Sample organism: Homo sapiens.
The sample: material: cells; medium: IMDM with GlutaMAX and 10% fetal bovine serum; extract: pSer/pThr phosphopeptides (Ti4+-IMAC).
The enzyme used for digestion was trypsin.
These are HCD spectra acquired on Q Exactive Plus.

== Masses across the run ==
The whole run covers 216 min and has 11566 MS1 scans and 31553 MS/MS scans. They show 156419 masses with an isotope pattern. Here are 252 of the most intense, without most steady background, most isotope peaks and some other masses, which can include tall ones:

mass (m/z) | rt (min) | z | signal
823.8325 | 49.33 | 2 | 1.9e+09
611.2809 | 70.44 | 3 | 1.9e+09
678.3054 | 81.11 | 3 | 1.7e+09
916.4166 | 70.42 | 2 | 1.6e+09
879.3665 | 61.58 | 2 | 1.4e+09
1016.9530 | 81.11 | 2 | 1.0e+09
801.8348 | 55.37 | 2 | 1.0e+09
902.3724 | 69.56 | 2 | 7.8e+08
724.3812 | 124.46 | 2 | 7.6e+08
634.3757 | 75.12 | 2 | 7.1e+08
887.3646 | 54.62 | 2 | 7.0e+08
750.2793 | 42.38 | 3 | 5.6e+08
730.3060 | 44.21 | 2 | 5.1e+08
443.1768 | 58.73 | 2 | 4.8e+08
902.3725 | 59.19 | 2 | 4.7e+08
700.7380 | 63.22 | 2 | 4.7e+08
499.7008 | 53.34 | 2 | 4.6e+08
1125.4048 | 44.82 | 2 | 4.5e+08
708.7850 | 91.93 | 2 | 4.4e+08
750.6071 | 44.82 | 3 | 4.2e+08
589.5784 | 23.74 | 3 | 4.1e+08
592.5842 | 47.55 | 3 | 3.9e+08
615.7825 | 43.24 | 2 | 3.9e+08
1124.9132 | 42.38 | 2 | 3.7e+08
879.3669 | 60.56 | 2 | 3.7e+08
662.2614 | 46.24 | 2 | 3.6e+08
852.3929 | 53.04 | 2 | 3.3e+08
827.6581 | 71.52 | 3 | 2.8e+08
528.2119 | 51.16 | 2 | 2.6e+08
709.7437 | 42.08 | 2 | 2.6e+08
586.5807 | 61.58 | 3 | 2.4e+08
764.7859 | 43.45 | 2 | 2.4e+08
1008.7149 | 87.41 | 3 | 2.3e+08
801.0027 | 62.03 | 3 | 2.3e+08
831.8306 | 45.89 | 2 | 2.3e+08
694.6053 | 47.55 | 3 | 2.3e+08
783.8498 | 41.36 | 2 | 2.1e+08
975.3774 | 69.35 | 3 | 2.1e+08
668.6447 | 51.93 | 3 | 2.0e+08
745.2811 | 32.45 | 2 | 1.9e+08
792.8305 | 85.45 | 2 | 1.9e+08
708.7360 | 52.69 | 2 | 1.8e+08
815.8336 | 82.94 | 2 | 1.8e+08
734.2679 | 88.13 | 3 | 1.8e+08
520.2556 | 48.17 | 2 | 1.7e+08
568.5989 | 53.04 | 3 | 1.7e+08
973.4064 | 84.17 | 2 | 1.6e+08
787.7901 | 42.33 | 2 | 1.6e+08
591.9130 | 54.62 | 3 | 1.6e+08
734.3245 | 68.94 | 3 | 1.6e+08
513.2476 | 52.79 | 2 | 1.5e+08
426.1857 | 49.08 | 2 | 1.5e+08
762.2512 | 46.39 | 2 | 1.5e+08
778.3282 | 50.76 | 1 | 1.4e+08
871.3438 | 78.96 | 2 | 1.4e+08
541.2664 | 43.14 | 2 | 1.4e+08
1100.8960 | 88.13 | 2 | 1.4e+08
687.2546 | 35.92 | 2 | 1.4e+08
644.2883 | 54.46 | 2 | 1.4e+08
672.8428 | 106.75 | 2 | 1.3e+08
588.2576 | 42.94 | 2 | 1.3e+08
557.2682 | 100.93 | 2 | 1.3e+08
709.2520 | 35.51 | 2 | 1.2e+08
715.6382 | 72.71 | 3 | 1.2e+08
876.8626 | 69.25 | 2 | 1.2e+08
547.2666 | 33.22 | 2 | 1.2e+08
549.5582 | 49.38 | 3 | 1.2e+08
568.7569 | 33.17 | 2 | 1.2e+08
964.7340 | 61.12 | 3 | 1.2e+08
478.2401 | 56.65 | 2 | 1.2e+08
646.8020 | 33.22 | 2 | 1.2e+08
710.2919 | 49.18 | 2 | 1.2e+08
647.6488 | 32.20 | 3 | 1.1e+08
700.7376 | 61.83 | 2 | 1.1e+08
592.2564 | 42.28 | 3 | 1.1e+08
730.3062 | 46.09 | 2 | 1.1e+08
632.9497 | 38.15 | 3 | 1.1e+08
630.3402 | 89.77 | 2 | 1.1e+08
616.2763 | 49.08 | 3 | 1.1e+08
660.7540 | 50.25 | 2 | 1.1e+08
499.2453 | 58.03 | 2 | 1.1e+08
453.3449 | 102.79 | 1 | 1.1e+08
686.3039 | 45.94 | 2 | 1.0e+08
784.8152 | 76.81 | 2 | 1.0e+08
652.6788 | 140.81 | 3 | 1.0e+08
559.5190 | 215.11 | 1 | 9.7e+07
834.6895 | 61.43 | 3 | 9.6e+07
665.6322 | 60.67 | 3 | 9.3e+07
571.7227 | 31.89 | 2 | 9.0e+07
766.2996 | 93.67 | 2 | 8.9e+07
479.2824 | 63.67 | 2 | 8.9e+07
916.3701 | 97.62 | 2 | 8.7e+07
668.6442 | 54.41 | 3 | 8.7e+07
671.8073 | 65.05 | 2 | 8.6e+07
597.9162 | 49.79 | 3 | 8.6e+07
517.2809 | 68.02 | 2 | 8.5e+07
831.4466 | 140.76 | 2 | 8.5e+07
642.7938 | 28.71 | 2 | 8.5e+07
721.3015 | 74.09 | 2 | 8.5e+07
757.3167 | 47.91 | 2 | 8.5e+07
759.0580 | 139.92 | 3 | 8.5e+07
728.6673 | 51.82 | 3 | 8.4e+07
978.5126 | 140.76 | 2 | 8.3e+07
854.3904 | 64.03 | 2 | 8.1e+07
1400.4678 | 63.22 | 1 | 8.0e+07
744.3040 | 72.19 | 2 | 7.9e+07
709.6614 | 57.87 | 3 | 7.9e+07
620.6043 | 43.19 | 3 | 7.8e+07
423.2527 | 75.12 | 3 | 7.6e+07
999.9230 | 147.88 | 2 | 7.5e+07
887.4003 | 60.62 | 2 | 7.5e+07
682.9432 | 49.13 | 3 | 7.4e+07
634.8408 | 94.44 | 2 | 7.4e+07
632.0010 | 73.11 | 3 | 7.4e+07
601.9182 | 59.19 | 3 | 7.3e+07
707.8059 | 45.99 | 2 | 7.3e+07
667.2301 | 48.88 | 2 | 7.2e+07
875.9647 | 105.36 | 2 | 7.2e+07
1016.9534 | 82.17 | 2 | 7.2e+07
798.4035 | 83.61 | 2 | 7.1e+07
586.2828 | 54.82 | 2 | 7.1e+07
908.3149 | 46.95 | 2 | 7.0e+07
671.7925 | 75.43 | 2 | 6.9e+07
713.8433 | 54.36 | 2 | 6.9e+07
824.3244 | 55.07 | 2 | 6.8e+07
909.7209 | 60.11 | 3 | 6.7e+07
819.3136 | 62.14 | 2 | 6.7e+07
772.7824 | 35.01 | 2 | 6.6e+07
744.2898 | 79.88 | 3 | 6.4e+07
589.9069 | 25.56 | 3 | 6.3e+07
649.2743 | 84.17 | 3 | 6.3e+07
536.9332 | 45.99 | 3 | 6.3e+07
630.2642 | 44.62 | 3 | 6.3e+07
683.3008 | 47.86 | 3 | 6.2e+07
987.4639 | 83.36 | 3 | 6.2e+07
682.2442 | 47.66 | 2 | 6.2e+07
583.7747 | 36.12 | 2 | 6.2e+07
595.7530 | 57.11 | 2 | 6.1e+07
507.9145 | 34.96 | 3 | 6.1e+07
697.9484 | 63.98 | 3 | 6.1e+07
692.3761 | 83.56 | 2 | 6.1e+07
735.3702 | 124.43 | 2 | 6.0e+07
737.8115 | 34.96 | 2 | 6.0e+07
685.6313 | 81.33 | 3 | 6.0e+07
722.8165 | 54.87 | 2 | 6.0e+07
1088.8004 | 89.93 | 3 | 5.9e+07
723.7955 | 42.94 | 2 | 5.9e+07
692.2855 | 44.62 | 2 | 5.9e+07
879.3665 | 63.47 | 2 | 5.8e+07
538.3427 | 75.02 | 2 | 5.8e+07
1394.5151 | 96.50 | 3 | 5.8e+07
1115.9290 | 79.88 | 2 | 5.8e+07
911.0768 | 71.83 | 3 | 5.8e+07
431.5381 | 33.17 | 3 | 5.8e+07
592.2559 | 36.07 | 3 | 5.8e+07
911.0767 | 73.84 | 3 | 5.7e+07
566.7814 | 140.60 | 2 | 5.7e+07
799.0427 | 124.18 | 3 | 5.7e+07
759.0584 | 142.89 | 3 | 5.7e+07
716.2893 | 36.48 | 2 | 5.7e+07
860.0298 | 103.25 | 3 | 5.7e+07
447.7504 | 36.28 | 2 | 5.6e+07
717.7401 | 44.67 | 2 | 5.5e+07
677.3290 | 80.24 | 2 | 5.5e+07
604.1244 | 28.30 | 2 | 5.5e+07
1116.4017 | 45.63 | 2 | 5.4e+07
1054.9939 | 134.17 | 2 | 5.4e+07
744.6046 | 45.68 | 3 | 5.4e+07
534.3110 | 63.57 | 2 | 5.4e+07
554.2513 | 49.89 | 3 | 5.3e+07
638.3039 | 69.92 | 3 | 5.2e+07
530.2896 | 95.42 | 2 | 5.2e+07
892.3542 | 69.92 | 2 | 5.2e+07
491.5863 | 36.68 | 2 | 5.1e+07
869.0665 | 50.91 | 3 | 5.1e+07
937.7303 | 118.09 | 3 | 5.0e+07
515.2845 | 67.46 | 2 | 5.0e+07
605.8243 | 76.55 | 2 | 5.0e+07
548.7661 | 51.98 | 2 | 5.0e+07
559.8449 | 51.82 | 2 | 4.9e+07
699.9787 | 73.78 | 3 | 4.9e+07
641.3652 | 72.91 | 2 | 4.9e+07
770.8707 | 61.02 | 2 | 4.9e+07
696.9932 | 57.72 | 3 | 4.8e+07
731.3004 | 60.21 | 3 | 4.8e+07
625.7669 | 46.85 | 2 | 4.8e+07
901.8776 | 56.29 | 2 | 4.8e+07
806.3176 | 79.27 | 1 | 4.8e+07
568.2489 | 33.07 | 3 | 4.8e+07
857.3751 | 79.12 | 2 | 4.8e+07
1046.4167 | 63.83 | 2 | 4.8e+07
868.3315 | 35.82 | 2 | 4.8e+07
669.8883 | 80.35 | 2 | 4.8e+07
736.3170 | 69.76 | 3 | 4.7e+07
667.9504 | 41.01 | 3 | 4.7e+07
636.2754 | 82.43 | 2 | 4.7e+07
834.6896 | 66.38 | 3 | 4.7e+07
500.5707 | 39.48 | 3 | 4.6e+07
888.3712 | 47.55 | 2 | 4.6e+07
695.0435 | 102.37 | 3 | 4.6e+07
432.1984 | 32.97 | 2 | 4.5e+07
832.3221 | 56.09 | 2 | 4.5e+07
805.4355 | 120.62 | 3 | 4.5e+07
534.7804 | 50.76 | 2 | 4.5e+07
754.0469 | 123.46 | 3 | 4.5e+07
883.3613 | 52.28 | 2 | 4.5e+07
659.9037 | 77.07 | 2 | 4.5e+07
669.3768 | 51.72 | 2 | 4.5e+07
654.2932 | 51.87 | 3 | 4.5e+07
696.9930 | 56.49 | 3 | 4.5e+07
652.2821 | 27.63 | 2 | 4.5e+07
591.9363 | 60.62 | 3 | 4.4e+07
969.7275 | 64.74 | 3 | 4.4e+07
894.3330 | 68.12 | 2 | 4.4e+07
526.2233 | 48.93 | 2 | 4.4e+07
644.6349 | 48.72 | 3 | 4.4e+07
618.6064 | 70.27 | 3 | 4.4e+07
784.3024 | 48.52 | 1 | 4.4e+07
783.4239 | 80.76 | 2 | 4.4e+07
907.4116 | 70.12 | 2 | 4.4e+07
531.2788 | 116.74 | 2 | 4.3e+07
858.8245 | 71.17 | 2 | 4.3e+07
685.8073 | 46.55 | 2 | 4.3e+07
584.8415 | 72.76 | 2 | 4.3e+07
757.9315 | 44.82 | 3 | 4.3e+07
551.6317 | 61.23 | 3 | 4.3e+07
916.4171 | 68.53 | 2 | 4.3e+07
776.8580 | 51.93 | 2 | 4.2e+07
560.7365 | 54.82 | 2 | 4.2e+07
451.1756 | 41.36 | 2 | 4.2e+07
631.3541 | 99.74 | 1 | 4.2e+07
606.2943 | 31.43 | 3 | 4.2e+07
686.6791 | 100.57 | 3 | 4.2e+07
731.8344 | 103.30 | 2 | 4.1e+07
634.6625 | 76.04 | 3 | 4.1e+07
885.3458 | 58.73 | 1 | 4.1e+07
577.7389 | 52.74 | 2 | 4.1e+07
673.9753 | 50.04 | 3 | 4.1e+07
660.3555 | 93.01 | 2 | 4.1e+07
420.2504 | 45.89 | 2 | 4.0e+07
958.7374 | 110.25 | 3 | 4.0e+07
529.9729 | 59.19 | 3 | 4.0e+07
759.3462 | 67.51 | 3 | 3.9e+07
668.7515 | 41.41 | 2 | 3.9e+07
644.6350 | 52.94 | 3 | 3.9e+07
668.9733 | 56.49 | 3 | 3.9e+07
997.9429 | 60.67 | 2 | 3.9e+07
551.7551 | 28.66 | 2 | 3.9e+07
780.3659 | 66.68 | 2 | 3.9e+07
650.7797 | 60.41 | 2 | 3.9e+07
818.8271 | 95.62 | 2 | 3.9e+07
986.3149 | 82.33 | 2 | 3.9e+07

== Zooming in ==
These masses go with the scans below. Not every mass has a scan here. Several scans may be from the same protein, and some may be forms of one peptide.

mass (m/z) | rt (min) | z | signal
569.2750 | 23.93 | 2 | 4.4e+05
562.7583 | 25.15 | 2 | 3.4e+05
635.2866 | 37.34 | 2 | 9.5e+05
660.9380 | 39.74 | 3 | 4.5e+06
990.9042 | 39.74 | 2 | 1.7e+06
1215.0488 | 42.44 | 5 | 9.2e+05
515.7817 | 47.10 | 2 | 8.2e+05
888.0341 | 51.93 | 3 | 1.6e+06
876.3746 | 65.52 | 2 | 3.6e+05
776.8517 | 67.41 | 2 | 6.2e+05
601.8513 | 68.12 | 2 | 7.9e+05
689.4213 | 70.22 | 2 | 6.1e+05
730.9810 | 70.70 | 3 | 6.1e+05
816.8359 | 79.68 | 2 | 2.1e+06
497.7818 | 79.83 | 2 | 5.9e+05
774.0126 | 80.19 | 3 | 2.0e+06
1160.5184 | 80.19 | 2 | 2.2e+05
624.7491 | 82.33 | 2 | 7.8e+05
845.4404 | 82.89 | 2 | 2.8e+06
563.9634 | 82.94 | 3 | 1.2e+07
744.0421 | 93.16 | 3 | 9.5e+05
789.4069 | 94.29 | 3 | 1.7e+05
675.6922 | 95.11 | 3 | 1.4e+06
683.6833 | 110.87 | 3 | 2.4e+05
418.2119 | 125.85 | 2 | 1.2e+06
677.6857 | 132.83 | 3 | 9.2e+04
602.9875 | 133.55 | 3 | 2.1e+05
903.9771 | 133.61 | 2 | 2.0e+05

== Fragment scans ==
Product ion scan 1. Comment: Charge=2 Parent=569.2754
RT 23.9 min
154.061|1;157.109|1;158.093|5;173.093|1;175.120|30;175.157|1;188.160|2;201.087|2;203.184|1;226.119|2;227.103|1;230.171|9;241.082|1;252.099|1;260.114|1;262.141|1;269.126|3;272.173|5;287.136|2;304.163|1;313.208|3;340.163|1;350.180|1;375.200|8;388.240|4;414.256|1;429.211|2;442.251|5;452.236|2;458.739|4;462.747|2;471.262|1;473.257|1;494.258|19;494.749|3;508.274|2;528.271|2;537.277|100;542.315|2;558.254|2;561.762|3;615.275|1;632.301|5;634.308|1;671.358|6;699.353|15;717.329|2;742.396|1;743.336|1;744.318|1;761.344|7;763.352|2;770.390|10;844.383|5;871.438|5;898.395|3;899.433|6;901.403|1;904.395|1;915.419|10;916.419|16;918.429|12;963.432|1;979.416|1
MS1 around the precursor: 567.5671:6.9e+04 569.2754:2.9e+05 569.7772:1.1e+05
Identified fragments: 157.109 [y(1)-H2O]; 158.093 [y(1)-NH3]; 175.120 [y(1)]; 230.171 [intact tag]; 287.136 [y(2)-NH3]; 304.163 [y(2)]; 375.200 [y(3)]; 442.251 [b(2)-CH4SO]; 537.277 [p-CH4SO++]; 615.275 [y(5)-NH3]; 632.301 [y(5)]; 634.308 [b(3)]; 699.353 [b(4)-CH4SO]; 743.336 [y(6)-H2O]; 744.318 [y(6)-NH3]; 761.344 [y(6)]; 763.352 [b(4)]; 770.390 [b(5)-CH4SO]; 899.433 [b(6)-CH4SO]; 963.432 [b(6)]
Hits:
1. (+229.16)-M(+15.99)EQEAER (0.99)
Source protein: RNA-binding protein 25 (RBM25, P49756)

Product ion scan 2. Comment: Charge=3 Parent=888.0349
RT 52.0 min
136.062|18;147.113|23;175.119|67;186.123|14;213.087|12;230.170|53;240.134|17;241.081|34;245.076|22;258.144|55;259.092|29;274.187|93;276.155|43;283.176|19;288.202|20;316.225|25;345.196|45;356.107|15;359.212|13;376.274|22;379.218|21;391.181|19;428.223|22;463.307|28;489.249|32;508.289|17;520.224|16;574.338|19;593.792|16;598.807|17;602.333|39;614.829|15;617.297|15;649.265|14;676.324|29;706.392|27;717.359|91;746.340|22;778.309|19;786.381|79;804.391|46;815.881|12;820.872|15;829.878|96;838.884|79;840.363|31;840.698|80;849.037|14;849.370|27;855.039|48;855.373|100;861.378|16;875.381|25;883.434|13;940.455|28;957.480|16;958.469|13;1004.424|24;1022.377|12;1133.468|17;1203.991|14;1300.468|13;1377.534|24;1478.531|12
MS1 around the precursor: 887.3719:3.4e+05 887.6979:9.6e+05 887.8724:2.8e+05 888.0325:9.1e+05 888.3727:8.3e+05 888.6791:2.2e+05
Identified fragments: 175.119 [y(1)]; 186.123 [y(3)-H3PO4++]; 230.170 [intact tag]; 288.202 [y(2)]; 359.212 [b(1)]; 379.218 [y(6)-H3PO4++]; 593.792 [y(10)-H3PO4++]; 617.297 [b(3)]; 746.340 [b(4)]; 855.039 [p-H3PO4+++]; 855.373 [p-H3PO4+++ 13C]; 875.381 [b(5)]; 1004.424 [b(6)]; 1133.468 [b(7)]; 1377.534 [b(9)]
Hits:
1. (+229.16)-EEEEEEEEDQEGDRETT(+79.97)IR isolated at M+1 (0.65)
2. (+229.16)-EEEEEEEEDQEGDRET(+79.97)TIR isolated at M+1 (0.30)
The doubt is over which residue is modified.
Source protein: Periodic tryptophan protein 2 homolog (PWP2, Q15269)

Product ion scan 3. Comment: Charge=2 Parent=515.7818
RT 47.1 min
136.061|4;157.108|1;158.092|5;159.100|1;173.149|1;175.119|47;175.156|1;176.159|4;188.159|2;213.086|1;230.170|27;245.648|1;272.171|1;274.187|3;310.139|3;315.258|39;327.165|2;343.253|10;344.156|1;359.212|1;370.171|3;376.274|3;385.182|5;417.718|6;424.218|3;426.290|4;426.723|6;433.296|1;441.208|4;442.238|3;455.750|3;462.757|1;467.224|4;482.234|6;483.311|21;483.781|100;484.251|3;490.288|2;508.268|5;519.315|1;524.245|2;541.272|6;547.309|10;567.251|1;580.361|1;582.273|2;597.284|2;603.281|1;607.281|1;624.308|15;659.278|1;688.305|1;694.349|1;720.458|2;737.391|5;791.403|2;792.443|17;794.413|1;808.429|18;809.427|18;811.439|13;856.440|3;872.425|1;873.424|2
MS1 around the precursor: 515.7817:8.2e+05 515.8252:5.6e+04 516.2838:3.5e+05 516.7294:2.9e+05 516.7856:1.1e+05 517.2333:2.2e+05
Identified fragments: 157.108 [y(1)-H2O]; 158.092 [y(1)-NH3]; 175.119 [y(1)]; 230.170 [intact tag]; 310.139 [internal-PPD]; 315.258 [a(1)]; 343.253 [b(1)]; 370.171 [y(3)-NH3]; 426.290 [b(2)-CH4SO]; 467.224 [y(4)-NH3]; 483.311 [b(3)-CH4SO]; 483.781 [p-CH4SO++]; 484.251 [y(4)]; 490.288 [b(2)]; 519.315 [a(3)]; 524.245 [y(5)-NH3]; 541.272 [y(5)]; 547.309 [b(3)]; 580.361 [b(4)-CH4SO]; 624.308 [y(6)-CH4SO]; 688.305 [y(6)]; 792.443 [b(6)-CH4SO]; 856.440 [b(6)]
Hits:
1. (+229.16)-IM(+15.99)GPPDR (0.95)
Source protein: Far upstream element-binding protein 2 (KHSRP, Q92945)

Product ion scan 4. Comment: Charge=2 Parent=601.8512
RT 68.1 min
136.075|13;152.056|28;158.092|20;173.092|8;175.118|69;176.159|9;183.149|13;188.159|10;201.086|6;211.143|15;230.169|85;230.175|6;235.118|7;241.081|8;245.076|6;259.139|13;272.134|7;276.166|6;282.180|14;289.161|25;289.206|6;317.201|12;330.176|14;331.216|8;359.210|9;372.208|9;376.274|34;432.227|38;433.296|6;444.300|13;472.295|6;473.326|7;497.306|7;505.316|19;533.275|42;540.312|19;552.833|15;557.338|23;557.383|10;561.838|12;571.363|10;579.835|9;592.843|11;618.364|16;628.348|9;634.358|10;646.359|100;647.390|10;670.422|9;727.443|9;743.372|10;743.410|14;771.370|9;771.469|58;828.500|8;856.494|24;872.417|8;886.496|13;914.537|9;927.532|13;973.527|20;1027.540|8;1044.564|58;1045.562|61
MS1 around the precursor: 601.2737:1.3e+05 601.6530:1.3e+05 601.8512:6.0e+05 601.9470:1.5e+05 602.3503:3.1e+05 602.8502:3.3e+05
Identified fragments: 158.092 [y(1)-NH3]; 173.092 [internal-AT]; 175.118 [y(1)]; 183.149 [internal-LP-CO]; 211.143 [internal-LP]; 230.169 [intact tag]; 259.139 [y(2)-NH3]; 276.166 [y(2)]; 282.180 [internal-PLA]; 289.206 [a(1)]; 317.201 [b(1)]; 330.176 [y(3)-NH3]; 432.227 [b(2)]; 533.275 [b(3)]; 540.312 [y(5)-NH3]; 557.338 [y(5)]; 592.843 [p-H2O++]; 618.364 [a(4)]; 628.348 [b(4)-H2O]; 646.359 [b(4)]; 670.422 [y(6)]; 743.410 [b(5)]; 771.469 [y(7)]; 828.500 [a(6)]; 856.494 [b(6)]; 886.496 [y(8)]; 927.532 [b(7)]
Hits:
1. (+229.16)-SDTLPLATR (0.99)
Source protein: Periodic tryptophan protein 2 homolog (PWP2, Q15269)

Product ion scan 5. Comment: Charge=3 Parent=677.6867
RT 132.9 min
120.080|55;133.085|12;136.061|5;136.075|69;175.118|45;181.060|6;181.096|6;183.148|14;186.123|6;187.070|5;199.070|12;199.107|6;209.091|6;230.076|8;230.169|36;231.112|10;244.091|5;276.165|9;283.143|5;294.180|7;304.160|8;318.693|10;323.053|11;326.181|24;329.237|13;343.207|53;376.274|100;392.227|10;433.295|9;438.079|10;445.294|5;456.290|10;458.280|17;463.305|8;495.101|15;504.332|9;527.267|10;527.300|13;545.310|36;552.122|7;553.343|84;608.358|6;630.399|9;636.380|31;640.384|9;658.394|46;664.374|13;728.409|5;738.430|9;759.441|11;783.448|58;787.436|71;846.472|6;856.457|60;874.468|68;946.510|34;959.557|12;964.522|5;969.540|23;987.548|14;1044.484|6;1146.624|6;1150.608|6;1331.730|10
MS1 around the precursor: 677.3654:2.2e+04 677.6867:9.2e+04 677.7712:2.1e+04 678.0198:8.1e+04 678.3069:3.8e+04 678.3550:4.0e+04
Identified fragments: 120.080 [immonium F]; 136.075 [immonium Y]; 175.118 [y(1)]; 230.169 [intact tag]; 318.693 [y(6)-H3PO4++]; 326.181 [y(3)-NH3]; 329.237 [b(1)]; 343.207 [y(3)]; 392.227 [y(7)-H3PO4++]; 456.290 [y(4)]; 458.280 [b(2)]; 527.300 [b(3)-H2O]; 545.310 [b(3)]; 553.343 [y(5)]; 630.399 [a(4)]; 636.380 [y(6)-H3PO4]; 640.384 [b(4)-H2O]; 658.394 [b(4)]; 759.441 [a(5)]; 783.448 [y(7)-H3PO4]; 787.436 [b(5)]; 846.472 [a(6)]; 856.457 [b(6)-H2O]; 874.468 [b(6)]; 946.510 [y(8)-H3PO4]; 959.557 [a(7)]; 969.540 [b(7)-H2O]; 987.548 [b(7)]; 1044.484 [y(8)]; 1146.624 [y(10)-H3PO4]; 1150.608 [b(8)]
Hits:
1. (+229.16)-VESLESLYFT(+79.97)PIPAR (0.99)
Source protein: Nuclear mitotic apparatus protein 1 (NUMA1, Q14980)

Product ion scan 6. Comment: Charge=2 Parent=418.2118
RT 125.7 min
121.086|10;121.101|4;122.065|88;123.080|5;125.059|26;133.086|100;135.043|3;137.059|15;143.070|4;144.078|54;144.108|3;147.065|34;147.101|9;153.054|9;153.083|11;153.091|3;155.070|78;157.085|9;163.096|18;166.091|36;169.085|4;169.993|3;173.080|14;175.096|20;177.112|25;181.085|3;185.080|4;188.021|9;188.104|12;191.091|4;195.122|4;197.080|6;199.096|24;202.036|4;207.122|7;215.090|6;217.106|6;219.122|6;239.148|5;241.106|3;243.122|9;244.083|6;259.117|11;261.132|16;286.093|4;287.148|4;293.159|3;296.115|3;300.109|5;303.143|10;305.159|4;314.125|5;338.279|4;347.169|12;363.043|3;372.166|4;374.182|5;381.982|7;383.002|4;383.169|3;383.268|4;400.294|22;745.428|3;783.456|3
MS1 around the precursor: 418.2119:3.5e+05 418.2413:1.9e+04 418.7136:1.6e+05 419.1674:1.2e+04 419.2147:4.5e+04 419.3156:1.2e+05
Identified fragments: no ion series assigned
Hits: none found

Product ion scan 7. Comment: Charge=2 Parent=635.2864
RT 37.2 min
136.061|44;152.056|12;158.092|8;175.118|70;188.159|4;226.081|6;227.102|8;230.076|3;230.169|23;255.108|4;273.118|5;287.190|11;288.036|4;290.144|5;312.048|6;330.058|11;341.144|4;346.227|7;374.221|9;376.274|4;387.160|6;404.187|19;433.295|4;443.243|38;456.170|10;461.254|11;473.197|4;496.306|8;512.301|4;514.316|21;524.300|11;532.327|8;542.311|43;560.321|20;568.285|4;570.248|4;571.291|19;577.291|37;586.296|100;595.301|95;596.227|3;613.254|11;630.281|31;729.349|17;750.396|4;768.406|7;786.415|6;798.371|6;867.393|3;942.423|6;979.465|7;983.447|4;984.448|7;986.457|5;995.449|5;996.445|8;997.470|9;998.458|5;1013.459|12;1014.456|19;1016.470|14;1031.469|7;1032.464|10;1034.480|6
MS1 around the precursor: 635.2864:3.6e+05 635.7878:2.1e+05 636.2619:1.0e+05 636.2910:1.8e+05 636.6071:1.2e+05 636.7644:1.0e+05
Identified fragments: 158.092 [y(1)-NH3]; 175.118 [y(1)]; 227.102 [internal-PE]; 230.076 [internal-ND]; 230.169 [intact tag]; 273.118 [y(2)-NH3]; 287.190 [b(1)]; 290.144 [y(2)]; 341.144 [internal-PEN]; 346.227 [a(2)]; 374.221 [b(2)]; 387.160 [y(3)-NH3]; 404.187 [y(3)]; 443.243 [b(3)-H3PO4]; 456.170 [internal-PEND]; 542.311 [b(4)-H3PO4]; 586.296 [p-H3PO4++]; 613.254 [y(5)-NH3]; 630.281 [y(5)]; 729.349 [y(6)]; 768.406 [b(6)-H3PO4]; 798.371 [y(7)-H3PO4]; 997.470 [b(8)-H3PO4]
Hits:
1. (+229.16)-GSS(+79.97)VPENDR (0.99)
Source protein: Mitogen-activated protein kinase kinase kinase 4 (MAP3K4, Q9Y6R4)

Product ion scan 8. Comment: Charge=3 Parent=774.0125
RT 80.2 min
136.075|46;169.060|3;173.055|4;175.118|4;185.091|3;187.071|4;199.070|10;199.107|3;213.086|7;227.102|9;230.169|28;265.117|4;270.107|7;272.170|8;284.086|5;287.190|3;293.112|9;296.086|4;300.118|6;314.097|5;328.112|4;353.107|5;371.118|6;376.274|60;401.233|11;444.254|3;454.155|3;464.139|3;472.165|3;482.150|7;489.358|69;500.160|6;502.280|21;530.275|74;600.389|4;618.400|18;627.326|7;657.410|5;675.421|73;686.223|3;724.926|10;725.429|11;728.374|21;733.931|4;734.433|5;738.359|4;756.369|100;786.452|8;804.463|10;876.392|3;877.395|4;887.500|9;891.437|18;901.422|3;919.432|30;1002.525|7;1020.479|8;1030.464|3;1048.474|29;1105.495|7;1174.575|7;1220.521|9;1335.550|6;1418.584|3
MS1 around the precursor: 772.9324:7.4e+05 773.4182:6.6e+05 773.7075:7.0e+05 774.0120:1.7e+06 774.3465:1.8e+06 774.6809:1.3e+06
Identified fragments: 136.075 [immonium Y]; 169.060 [internal-EG-H2O]; 173.055 [internal-GD]; 187.071 [internal-EG]; 199.107 [internal-EP-CO]; 227.102 [internal-EP]; 230.169 [intact tag]; 265.117 [internal-EY-CO]; 287.190 [b(1)]; 293.112 [internal-EY]; 376.274 [y(1)]; 401.233 [b(2)]; 444.254 [y(6)-H3PO4++]; 489.358 [y(2)]; 502.280 [a(3)]; 530.275 [b(3)]; 600.389 [y(3)-H2O]; 618.400 [y(3)]; 627.326 [b(4)]; 657.410 [y(4)-H2O]; 675.421 [y(4)]; 728.374 [a(5)]; 738.359 [b(5)-H2O]; 756.369 [b(5)]; 786.452 [y(5)-H2O]; 804.463 [y(5)]; 887.500 [y(6)-H3PO4]; 891.437 [a(6)]; 901.422 [b(6)-H2O]; 919.432 [b(6)]; 1002.525 [y(7)-H3PO4]; 1020.479 [a(7)]; 1030.464 [b(7)-H2O]; 1048.474 [b(7)]; 1105.495 [b(8)]; 1174.575 [y(9)-H3PO4]; 1220.521 [b(9)]; 1335.550 [b(10)]; 1418.584 [b(11)-H3PO4]
Hits:
1. (+229.16)-GNEPEYEGDDT(+79.97)EGELK(+229.16) (0.99)
Source protein: Mitogen-activated protein kinase kinase kinase 4 (MAP3K4, Q9Y6R4)

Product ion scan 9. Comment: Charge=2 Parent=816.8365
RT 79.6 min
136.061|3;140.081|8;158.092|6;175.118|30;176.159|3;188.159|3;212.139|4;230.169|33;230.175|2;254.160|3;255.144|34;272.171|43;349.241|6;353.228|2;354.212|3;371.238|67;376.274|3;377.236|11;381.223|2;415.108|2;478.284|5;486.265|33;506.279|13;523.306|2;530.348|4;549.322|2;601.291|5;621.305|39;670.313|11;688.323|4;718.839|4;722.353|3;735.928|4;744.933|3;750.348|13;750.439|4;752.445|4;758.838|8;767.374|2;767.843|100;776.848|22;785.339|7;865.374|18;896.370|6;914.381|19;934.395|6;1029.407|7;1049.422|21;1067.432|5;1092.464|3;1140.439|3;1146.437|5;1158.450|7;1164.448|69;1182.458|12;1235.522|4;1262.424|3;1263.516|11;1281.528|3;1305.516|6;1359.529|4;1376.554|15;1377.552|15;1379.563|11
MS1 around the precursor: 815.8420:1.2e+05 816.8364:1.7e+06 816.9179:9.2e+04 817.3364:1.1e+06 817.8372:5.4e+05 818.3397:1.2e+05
Identified fragments: 158.092 [y(1)-NH3]; 175.118 [y(1)]; 230.169 [intact tag]; 254.160 [y(2)-H2O]; 255.144 [y(2)-NH3]; 272.171 [y(2)]; 349.241 [a(1)]; 353.228 [y(3)-H2O]; 354.212 [y(3)-NH3]; 371.238 [y(3)]; 377.236 [b(1)]; 478.284 [a(2)]; 486.265 [y(4)]; 506.279 [b(2)]; 601.291 [y(5)]; 621.305 [b(3)]; 670.313 [y(6)-H3PO4]; 722.353 [a(4)]; 750.348 [b(4)]; 767.843 [p-H3PO4++]; 785.339 [y(7)-H3PO4]; 865.374 [b(5)]; 914.381 [y(8)-H3PO4]; 934.395 [b(6)-H3PO4]; 1029.407 [y(9)-H3PO4]; 1049.422 [b(7)-H3PO4]; 1158.450 [y(10)-H3PO4]; 1164.448 [b(8)-H3PO4]; 1262.424 [b(8)]; 1263.516 [b(9)-H3PO4]
Hits:
1. (+229.16)-FEDEDS(+79.97)DDVPR (0.99)
Source protein: RNA-binding protein 25 (RBM25, P49756)

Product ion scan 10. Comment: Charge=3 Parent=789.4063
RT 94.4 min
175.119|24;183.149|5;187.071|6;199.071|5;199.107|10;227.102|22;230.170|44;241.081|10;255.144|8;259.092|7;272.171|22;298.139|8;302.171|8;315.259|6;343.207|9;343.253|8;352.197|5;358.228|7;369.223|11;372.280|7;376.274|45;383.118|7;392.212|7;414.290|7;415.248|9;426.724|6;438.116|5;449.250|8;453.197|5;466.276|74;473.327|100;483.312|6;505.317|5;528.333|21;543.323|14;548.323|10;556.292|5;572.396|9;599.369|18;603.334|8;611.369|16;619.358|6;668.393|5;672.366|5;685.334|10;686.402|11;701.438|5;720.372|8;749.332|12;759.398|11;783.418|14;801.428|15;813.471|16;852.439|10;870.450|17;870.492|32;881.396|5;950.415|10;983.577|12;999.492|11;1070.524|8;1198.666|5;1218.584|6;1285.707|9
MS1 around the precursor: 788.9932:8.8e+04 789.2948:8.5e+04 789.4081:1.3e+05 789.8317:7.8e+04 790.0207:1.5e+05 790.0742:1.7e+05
Identified fragments: 175.119 [y(1)]; 230.170 [intact tag]; 255.144 [y(2)-NH3]; 272.171 [y(2)]; 302.171 [y(5)++]; 315.259 [a(1)]; 343.253 [b(1)]; 352.197 [y(3)-NH3]; 369.223 [y(3)]; 414.290 [b(2)]; 449.250 [y(4)-NH3]; 466.276 [y(4)]; 483.312 [b(3)-H3PO4]; 603.334 [y(5)]; 611.369 [b(4)-H3PO4]; 668.393 [b(5)-H3PO4]; 813.471 [y(7)]; 870.450 [b(7)-H3PO4]; 870.492 [y(8)]; 881.396 [b(6)]; 950.415 [b(7)-H2O]; 983.577 [y(9)]; 999.492 [b(17)++]; 1198.666 [y(11)]; 1285.707 [y(12)]
Hits:
1. (+229.16)-LAS(+79.97)QGDSISSQLGPIHPPPR (0.98)
Source protein: Far upstream element-binding protein 2 (KHSRP, Q92945)

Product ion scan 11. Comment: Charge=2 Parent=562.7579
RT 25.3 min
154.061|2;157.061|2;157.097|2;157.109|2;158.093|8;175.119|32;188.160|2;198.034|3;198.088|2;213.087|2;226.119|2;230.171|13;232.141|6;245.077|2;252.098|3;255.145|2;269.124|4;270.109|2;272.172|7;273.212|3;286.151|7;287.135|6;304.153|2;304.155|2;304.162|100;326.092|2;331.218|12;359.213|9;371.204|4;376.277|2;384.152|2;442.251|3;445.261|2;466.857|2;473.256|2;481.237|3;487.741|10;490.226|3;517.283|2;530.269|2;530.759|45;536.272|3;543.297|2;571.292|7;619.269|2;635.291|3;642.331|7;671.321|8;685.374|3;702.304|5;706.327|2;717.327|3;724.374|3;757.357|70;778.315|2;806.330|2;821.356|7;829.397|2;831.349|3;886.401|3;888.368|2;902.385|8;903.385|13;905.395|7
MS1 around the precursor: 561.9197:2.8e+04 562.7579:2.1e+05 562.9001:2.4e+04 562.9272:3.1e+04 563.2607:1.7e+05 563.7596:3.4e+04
Identified fragments: 157.109 [y(1)-H2O]; 158.093 [y(1)-NH3]; 175.119 [y(1)]; 230.171 [intact tag]; 286.151 [y(2)-H2O]; 287.135 [y(2)-NH3]; 304.162 [y(2)]; 331.218 [a(1)]; 359.213 [b(1)]; 442.251 [b(2)-CH4SO]; 490.226 [y(4)]; 530.759 [p-CH4SO++]; 571.292 [b(3)-CH4SO]; 619.269 [y(5)]; 635.291 [b(3)]; 642.331 [b(4)-CH4SO]; 702.304 [y(6)-CH4SO]; 706.327 [b(4)]; 757.357 [b(5)-CH4SO]; 821.356 [b(5)]; 886.401 [b(6)-CH4SO]
Hits:
1. (+229.16)-EM(+15.99)EADER (0.99)
Source protein: RNA-binding protein 25 (RBM25, P49756)

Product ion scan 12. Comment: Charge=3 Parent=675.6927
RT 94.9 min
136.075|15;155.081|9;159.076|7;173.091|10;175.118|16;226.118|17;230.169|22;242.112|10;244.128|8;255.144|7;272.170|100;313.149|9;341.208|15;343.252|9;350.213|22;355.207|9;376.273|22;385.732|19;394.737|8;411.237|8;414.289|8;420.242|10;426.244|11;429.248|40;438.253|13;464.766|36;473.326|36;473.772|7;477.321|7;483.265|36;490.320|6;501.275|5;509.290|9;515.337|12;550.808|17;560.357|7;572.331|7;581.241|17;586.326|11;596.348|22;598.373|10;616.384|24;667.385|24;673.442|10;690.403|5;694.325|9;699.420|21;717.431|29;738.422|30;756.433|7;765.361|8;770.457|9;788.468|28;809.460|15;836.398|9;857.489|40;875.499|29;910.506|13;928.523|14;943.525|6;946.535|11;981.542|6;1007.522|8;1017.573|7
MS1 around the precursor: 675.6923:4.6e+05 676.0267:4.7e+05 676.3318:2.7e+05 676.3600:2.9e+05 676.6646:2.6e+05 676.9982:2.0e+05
Identified fragments: 155.081 [internal-AT-H2O]; 159.076 [internal-AS]; 173.091 [internal-AT]; 175.118 [y(1)]; 226.118 [internal-AAT-H2O]; 230.169 [intact tag]; 244.128 [internal-AAT]; 255.144 [y(2)-NH3]; 272.170 [y(2)]; 343.252 [b(1)]; 355.207 [y(3)-H3PO4]; 414.289 [b(2)]; 426.244 [y(4)-H3PO4]; 483.265 [y(5)-H3PO4]; 515.337 [b(3)]; 581.241 [y(5)]; 596.348 [y(6)-H3PO4]; 598.373 [b(4)-H2O]; 616.384 [b(4)]; 667.385 [y(7)-H3PO4]; 694.325 [y(6)]; 699.420 [b(5)-H2O]; 717.431 [b(5)]; 738.422 [y(8)-H3PO4]; 765.361 [y(7)]; 770.457 [b(6)-H2O]; 788.468 [b(6)]; 809.460 [y(9)-H3PO4]; 836.398 [y(8)]; 857.489 [b(7)-H2O]; 875.499 [b(7)]; 910.506 [y(10)-H3PO4]; 928.523 [b(8)-H2O]; 946.535 [b(8)]; 981.542 [y(11)-H3PO4]; 1017.573 [b(9)]
Hits:
1. (+229.16)-IATTTASAATAAAIGAT(+79.97)PR (0.99)
Source protein: Nuclear mitotic apparatus protein 1 (NUMA1, Q14980)

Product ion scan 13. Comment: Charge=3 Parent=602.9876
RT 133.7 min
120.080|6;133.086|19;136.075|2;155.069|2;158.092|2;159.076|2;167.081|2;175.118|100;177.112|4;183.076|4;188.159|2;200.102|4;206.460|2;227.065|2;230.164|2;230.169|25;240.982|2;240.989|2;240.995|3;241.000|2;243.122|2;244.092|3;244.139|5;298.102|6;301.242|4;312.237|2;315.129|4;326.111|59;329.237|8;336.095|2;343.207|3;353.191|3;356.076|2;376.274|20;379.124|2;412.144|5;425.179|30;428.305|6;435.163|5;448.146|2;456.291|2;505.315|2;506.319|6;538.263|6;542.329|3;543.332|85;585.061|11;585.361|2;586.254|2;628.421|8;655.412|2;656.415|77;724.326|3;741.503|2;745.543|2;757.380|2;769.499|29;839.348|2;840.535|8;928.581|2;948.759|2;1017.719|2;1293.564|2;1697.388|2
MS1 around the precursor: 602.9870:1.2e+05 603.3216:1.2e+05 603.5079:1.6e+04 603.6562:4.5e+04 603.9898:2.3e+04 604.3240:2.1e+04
Identified fragments: 158.092 [y(1)-NH3]; 175.118 [y(1)]; 200.102 [internal-AQ]; 230.169 [intact tag]; 244.092 [internal-QD]; 301.242 [a(1)]; 315.129 [internal-AQD]; 326.111 [y(2)]; 329.237 [b(1)]; 425.179 [y(3)]; 428.305 [b(2)]; 538.263 [y(4)]; 543.332 [b(3)]; 628.421 [a(4)]; 656.415 [b(4)]; 724.326 [y(6)]; 741.503 [a(5)]; 769.499 [b(5)]; 839.348 [y(7)]; 840.535 [b(6)]
Hits:
1. (+229.16)-VVDLLAQDADIVC(+47.98)R (0.90)
Source protein: Adenylosuccinate synthetase isozyme 2 (ADSS2, P30520)

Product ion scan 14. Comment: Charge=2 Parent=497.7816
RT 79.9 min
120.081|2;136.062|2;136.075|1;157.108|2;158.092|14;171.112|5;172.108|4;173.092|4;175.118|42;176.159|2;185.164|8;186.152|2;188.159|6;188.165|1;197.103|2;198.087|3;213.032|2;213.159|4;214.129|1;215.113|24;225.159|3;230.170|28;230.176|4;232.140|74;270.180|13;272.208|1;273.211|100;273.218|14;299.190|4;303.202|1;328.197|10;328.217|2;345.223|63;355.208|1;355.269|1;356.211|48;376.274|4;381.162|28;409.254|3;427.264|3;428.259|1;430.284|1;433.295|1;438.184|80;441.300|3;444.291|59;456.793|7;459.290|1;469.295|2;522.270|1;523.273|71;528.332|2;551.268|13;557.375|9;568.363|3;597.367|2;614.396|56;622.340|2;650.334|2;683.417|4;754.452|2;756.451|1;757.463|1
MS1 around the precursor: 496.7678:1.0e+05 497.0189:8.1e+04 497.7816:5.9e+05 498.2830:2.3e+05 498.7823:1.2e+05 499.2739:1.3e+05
Identified fragments: 157.108 [y(1)-H2O]; 158.092 [y(1)-NH3]; 171.112 [internal-GL]; 175.118 [y(1)]; 185.164 [internal-LV-CO]; 213.159 [internal-LV]; 214.129 [y(2)-H2O]; 215.113 [y(2)-NH3]; 230.170 [intact tag]; 232.140 [y(2)]; 270.180 [internal-GLV]; 299.190 [y(6)-NH3++]; 328.197 [y(3)-NH3]; 345.223 [y(3)]; 381.162 [b(1)]; 427.264 [y(4)-NH3]; 438.184 [b(2)]; 444.291 [y(4)]; 523.273 [a(3)]; 551.268 [b(3)]; 557.375 [y(5)]; 597.367 [y(6)-NH3]; 614.396 [y(6)]; 622.340 [a(4)]; 650.334 [b(4)]
Hits:
1. (+229.16)-C(+47.98)GLVIGR (0.90)
Source protein: Far upstream element-binding protein 2 (KHSRP, Q92945)

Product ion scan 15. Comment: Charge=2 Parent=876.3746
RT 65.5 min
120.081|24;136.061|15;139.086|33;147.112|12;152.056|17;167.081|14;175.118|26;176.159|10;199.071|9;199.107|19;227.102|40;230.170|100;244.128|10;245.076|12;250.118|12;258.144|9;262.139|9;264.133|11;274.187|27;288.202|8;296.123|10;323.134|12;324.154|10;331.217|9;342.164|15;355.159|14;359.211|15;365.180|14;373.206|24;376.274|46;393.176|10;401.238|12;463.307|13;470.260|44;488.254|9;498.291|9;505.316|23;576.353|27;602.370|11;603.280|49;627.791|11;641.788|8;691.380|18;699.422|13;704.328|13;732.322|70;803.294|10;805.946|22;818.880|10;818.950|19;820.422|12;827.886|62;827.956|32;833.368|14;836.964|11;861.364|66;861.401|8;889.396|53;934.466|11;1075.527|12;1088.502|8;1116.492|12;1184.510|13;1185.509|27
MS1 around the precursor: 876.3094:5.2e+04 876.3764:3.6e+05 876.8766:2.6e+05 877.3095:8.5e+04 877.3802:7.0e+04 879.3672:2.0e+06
Identified fragments: 175.118 [y(1)]; 230.170 [intact tag]; 331.217 [y(2)]; 359.211 [b(1)]; 488.254 [b(2)]; 603.280 [b(3)]; 704.328 [a(4)]; 732.322 [b(4)]; 833.368 [a(5)]; 861.364 [b(5)]
Hits:
1. (+229.16)-EEDEEDAY(+79.97)ERR isolated at M+2 (0.90)
Source protein: RNA-binding protein 25 (RBM25, P49756)

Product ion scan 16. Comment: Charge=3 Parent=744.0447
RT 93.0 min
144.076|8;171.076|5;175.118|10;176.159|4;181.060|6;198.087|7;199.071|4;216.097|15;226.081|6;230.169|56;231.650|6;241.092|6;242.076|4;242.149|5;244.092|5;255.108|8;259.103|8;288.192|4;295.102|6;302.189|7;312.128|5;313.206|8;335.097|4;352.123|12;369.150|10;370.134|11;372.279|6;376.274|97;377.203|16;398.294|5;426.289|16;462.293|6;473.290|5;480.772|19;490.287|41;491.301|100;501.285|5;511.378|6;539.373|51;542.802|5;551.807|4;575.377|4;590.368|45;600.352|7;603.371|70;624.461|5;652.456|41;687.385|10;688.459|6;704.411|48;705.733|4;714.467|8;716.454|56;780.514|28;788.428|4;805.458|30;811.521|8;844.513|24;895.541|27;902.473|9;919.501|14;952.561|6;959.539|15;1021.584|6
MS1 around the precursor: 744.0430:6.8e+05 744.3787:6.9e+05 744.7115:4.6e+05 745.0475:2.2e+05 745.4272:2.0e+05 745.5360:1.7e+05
Identified fragments: 198.087 [internal-NT-H2O]; 216.097 [internal-NT]; 230.169 [intact tag]; 242.149 [internal-IQ]; 244.092 [internal-QD]; 376.274 [y(1)]; 377.203 [b(1)]; 426.289 [b(2)-CH4SO]; 462.293 [a(2)]; 473.290 [y(2)-H2O]; 490.287 [b(2)]; 491.301 [y(2)]; 539.373 [b(3)-CH4SO]; 575.377 [a(3)]; 590.368 [y(3)]; 603.371 [b(3)]; 652.456 [b(4)-CH4SO]; 687.385 [y(4)-NH3]; 688.459 [a(4)]; 704.411 [y(4)]; 716.454 [b(4)]; 780.514 [b(5)-CH4SO]; 788.428 [y(5)-NH3]; 805.458 [y(5)]; 844.513 [b(5)]; 895.541 [b(6)-CH4SO]; 902.473 [y(6)-NH3]; 919.501 [y(6)]; 952.561 [b(7)-CH4SO]; 959.539 [b(6)]
Hits:
1. (+229.16)-M(+15.99)ILIQDGS(+79.97)QNTNVDK(+229.16) (0.99)
Source protein: Far upstream element-binding protein 2 (KHSRP, Q92945)

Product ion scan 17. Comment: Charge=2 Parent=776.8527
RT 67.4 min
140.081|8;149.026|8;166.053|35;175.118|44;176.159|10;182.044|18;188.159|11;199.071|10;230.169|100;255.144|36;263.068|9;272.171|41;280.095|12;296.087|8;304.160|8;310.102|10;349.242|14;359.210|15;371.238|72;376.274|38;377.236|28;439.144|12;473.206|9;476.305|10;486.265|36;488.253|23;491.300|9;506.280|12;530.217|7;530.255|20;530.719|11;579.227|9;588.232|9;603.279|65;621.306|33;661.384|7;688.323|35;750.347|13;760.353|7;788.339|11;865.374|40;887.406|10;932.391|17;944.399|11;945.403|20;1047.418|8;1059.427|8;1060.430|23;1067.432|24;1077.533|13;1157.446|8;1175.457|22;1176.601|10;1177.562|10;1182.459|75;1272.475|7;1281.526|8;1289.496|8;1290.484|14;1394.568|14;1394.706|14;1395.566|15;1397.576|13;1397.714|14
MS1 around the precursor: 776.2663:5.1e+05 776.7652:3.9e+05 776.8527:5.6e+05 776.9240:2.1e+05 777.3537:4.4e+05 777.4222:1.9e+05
Relative to scan 9, the neutral mass is about 79.97 Da lighter. Shared peaks include scan 9's b(2), b(3), b(4), b(5), y(1), y(2), y(3) and y(4). Shifted by that mass: that scan's b(8) to 1182.459.
Identified fragments: 175.118 [y(1)]; 230.169 [intact tag]; 255.144 [y(2)-NH3]; 272.171 [y(2)]; 349.242 [a(1)]; 371.238 [y(3)]; 377.236 [b(1)]; 486.265 [y(4)]; 506.280 [b(2)]; 621.306 [b(3)]; 688.323 [y(6)]; 750.347 [b(4)]; 865.374 [b(5)]; 932.391 [y(8)]; 1047.418 [y(9)]; 1067.432 [b(7)]; 1182.459 [b(8)]; 1281.526 [b(9)]
Hits:
1. (+229.16)-FEDEDSDDVPR (0.99)
Source protein: RNA-binding protein 25 (RBM25, P49756)

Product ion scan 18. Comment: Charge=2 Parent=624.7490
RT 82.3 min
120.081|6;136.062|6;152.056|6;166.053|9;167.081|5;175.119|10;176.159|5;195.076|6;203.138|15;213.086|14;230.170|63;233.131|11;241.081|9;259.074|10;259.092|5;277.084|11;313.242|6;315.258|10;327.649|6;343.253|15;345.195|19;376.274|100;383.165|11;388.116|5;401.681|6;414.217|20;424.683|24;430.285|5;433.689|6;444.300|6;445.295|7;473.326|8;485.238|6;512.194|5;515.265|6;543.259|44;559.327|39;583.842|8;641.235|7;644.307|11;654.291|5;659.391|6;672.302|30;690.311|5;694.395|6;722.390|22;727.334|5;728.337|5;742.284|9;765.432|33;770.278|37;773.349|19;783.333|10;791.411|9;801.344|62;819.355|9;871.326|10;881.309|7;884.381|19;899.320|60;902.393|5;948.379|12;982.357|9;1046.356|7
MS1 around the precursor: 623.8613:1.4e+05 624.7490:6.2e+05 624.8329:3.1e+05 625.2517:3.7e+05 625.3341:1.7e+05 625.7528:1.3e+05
Identified fragments: 203.138 [y(2)]; 230.170 [intact tag]; 345.195 [b(1)]; 414.217 [b(2)-H3PO4]; 512.194 [b(2)]; 543.259 [b(3)-H3PO4]; 641.235 [b(3)]; 672.302 [b(4)-H3PO4]; 742.284 [a(4)]; 770.278 [b(4)]; 801.344 [b(5)-H3PO4]; 871.326 [a(5)]; 881.309 [b(5)-H2O]; 899.320 [b(5)]; 948.379 [b(6)-H3PO4]; 982.357 [b(6)-CH4SO]; 1046.356 [b(6)]
Hits:
1. (+229.16)-DS(+79.97)EEEM(+15.99)LA (0.99)
Source protein: Periodic tryptophan protein 2 homolog (PWP2, Q15269)

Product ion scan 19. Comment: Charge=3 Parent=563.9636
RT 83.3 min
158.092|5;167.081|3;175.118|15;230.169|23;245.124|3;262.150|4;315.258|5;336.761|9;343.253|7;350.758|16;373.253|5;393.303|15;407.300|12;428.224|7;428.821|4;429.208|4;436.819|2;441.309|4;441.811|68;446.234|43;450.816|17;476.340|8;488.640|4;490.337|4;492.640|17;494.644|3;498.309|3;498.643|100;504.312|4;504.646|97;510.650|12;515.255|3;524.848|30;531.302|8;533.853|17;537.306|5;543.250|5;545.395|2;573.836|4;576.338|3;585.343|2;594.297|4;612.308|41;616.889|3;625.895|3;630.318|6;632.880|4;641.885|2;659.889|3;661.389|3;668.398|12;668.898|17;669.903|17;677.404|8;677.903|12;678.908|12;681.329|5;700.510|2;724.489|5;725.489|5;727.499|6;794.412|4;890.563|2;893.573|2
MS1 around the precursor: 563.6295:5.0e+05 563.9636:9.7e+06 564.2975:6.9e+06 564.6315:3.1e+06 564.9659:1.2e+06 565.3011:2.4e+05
Identified fragments: 158.092 [y(1)-NH3]; 175.118 [y(1)]; 230.169 [intact tag]; 245.124 [y(2)-NH3]; 262.150 [y(2)]; 315.258 [a(1)]; 343.253 [b(1)]; 350.758 [b(2)++]; 407.300 [b(3)++]; 428.224 [y(4)-H2O]; 429.208 [y(4)-NH3]; 441.811 [b(4)-H3PO4++]; 446.234 [y(4)]; 490.337 [b(5)-H3PO4++]; 515.255 [y(5)-H3PO4]; 531.302 [p-H3PO4+++]; 573.836 [b(6)-H3PO4++]; 612.308 [y(6)-H3PO4]; 700.510 [b(2)]
Hits:
1. (+229.16)-LK(+229.16)LS(+79.97)PS(+79.97)PSSR (0.98)
Source protein: Lamin-B1 (LMNB1, P20700) (or a close relative)

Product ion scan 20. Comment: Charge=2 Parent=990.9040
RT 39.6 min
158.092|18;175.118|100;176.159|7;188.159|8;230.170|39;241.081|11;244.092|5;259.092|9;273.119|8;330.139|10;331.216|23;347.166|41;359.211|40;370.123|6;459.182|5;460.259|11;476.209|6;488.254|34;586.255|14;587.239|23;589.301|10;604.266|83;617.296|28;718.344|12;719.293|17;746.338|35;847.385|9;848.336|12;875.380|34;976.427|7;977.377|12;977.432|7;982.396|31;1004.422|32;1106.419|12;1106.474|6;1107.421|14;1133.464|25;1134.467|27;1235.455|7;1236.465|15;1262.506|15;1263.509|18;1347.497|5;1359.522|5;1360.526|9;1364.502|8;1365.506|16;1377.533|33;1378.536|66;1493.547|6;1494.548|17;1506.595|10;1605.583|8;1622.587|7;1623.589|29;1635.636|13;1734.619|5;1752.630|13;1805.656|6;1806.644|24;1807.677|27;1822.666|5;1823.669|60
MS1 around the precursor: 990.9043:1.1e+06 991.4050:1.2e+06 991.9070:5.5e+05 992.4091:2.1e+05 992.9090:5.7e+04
Identified fragments: 158.092 [y(1)-NH3]; 175.118 [y(1)]; 230.170 [intact tag]; 241.081 [internal-EE-H2O]; 244.092 [internal-DQ]; 259.092 [internal-EE]; 273.119 [y(2)-NH3]; 330.139 [y(3)-NH3]; 331.216 [a(1)]; 347.166 [y(3)]; 359.211 [b(1)]; 459.182 [y(4)-NH3]; 460.259 [a(2)]; 476.209 [y(4)]; 488.254 [b(2)]; 586.255 [y(5)-H2O]; 587.239 [y(5)-NH3]; 589.301 [a(3)]; 604.266 [y(5)]; 617.296 [b(3)]; 718.344 [a(4)]; 719.293 [y(6)]; 746.338 [b(4)]; 847.385 [a(5)]; 848.336 [y(7)]; 875.380 [b(5)]; 976.427 [a(6)]; 977.377 [y(8)]; 977.432 [a(6) 13C]; 1004.422 [b(6)]; 1106.419 [y(9)]; 1107.421 [y(9) 13C]; 1133.464 [b(7)]; 1134.467 [b(7) 13C]; 1235.455 [y(10)]; 1262.506 [b(8)]; 1263.509 [b(8) 13C]; 1359.522 [b(9)-H2O]; 1360.526 [b(9)-H2O 13C]; 1364.502 [y(11)]; 1377.533 [b(9)]; 1493.547 [y(12)]; 1622.587 [y(13)]
Hits:
1. (+229.16)-EEEEEEEEDQEGDR (0.99)
Source protein: Periodic tryptophan protein 2 homolog (PWP2, Q15269)

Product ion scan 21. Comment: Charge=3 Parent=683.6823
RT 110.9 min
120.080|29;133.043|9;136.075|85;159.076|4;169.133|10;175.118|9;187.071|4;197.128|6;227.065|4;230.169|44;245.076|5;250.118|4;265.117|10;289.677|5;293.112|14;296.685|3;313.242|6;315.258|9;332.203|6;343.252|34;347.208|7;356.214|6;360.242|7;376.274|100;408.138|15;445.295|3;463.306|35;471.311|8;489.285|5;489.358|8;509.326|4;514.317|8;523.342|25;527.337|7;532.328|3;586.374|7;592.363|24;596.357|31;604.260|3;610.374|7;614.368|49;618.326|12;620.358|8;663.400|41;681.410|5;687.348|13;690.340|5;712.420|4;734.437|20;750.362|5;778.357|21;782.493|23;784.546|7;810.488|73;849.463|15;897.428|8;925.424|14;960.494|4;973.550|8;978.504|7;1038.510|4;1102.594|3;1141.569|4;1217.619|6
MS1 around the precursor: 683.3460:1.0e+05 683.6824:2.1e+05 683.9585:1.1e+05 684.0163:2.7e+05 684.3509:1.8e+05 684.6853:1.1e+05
Identified fragments: 120.080 [immonium F]; 136.075 [immonium Y]; 159.076 [internal-DA-CO]; 169.133 [internal-PV-CO]; 187.071 [internal-DA]; 197.128 [internal-PV]; 227.065 [internal-ED-H2O]; 230.169 [intact tag]; 245.076 [internal-ED]; 265.117 [internal-YE-CO]; 293.112 [internal-YE]; 296.685 [y(3)-H3PO4++]; 315.258 [a(1)]; 332.203 [y(4)-H3PO4++]; 343.252 [b(1)]; 376.274 [y(1)]; 408.138 [internal-YED]; 509.326 [b(3)-H2O]; 523.342 [y(2)]; 527.337 [b(3)]; 586.374 [a(4)]; 592.363 [y(3)-H3PO4]; 596.357 [b(4)-H2O]; 604.260 [internal-PVYED]; 614.368 [b(4)]; 663.400 [y(4)-H3PO4]; 690.340 [y(3)]; 734.437 [y(5)-H3PO4]; 782.493 [a(6)]; 810.488 [b(6)]; 849.463 [y(6)-H3PO4]; 973.550 [b(7)]; 978.504 [y(7)-H3PO4]; 1102.594 [b(8)]; 1141.569 [y(8)-H3PO4]; 1217.619 [b(9)]
Hits:
1. (+229.16)-LPSSPVYEDAAS(+79.97)FK(+229.16) (0.99)
Source protein: Src substrate cortactin (CTTN, Q14247)

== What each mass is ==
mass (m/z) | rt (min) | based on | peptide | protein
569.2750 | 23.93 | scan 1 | (+229.16)-M(+15.99)EQEAER | RBM25
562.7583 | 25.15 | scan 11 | (+229.16)-EM(+15.99)EADER | RBM25
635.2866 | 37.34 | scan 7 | (+229.16)-GSS(+79.97)VPENDR | MAP3K4
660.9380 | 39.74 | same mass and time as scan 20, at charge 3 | (+229.16)-EEEEEEEEDQEGDR | PWP2
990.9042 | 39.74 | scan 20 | (+229.16)-EEEEEEEEDQEGDR | PWP2
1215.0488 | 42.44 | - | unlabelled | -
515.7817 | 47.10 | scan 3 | (+229.16)-IM(+15.99)GPPDR | KHSRP
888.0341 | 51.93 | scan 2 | (+229.16)-EEEEEEEEDQEGDRETT(+79.97)IR isolated at M+1 (site uncertain) | PWP2
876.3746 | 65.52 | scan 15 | (+229.16)-EEDEEDAY(+79.97)ERR isolated at M+2 | RBM25
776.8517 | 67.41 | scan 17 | (+229.16)-FEDEDSDDVPR | RBM25
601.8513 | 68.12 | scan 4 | (+229.16)-SDTLPLATR | PWP2
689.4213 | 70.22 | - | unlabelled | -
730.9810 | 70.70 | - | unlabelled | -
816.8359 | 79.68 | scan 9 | (+229.16)-FEDEDS(+79.97)DDVPR | RBM25
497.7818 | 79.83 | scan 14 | (+229.16)-C(+47.98)GLVIGR | KHSRP
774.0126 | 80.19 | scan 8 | (+229.16)-GNEPEYEGDDT(+79.97)EGELK(+229.16) | MAP3K4
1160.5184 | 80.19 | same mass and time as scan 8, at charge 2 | (+229.16)-GNEPEYEGDDT(+79.97)EGELK(+229.16) | MAP3K4
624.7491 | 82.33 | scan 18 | (+229.16)-DS(+79.97)EEEM(+15.99)LA | PWP2
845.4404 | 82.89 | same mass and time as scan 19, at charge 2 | (+229.16)-LK(+229.16)LS(+79.97)PS(+79.97)PSSR | LMNB1 (or a close relative)
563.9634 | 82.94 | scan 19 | (+229.16)-LK(+229.16)LS(+79.97)PS(+79.97)PSSR | LMNB1 (or a close relative)
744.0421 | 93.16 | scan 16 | (+229.16)-M(+15.99)ILIQDGS(+79.97)QNTNVDK(+229.16) | KHSRP
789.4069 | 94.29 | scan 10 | (+229.16)-LAS(+79.97)QGDSISSQLGPIHPPPR | KHSRP
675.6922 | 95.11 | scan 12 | (+229.16)-IATTTASAATAAAIGAT(+79.97)PR | NUMA1
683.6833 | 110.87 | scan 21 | (+229.16)-LPSSPVYEDAAS(+79.97)FK(+229.16) | CTTN
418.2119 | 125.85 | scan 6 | unlabelled | -
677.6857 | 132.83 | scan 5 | (+229.16)-VESLESLYFT(+79.97)PIPAR | NUMA1
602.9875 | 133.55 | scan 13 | (+229.16)-VVDLLAQDADIVC(+47.98)R | ADSS2
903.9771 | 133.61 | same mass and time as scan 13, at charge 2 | (+229.16)-VVDLLAQDADIVC(+47.98)R | ADSS2

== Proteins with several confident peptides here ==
- Scans 1, 9, 11, 15 and 17: 4 peptides of RNA-binding protein 25 (RBM25, P49756). These scans cover residues 434-444, 528-534, 565-571 and 698-708 of its 843 residues.
- Scans 2, 4, 18 and 20: 4 peptides of Periodic tryptophan protein 2 homolog (PWP2, Q15269). These scans cover residues 47-55, 240-258 and 912-919 of its 919 residues.
- Scans 3, 10, 14 and 16: 4 peptides of Far upstream element-binding protein 2 (KHSRP, Q92945). These scans cover residues 123-142, 267-281, 372-378 and 436-442 of its 711 residues.
- Scans 5 and 12: 2 peptides of Nuclear mitotic apparatus protein 1 (NUMA1, Q14980). These scans cover residues 1767-1781 and 2090-2108 of its 2115 residues.
- Scans 7 and 8: 2 peptides of Mitogen-activated protein kinase kinase kinase 4 (MAP3K4, Q9Y6R4). These scans cover residues 437-452 and 1226-1234 of its 1608 residues.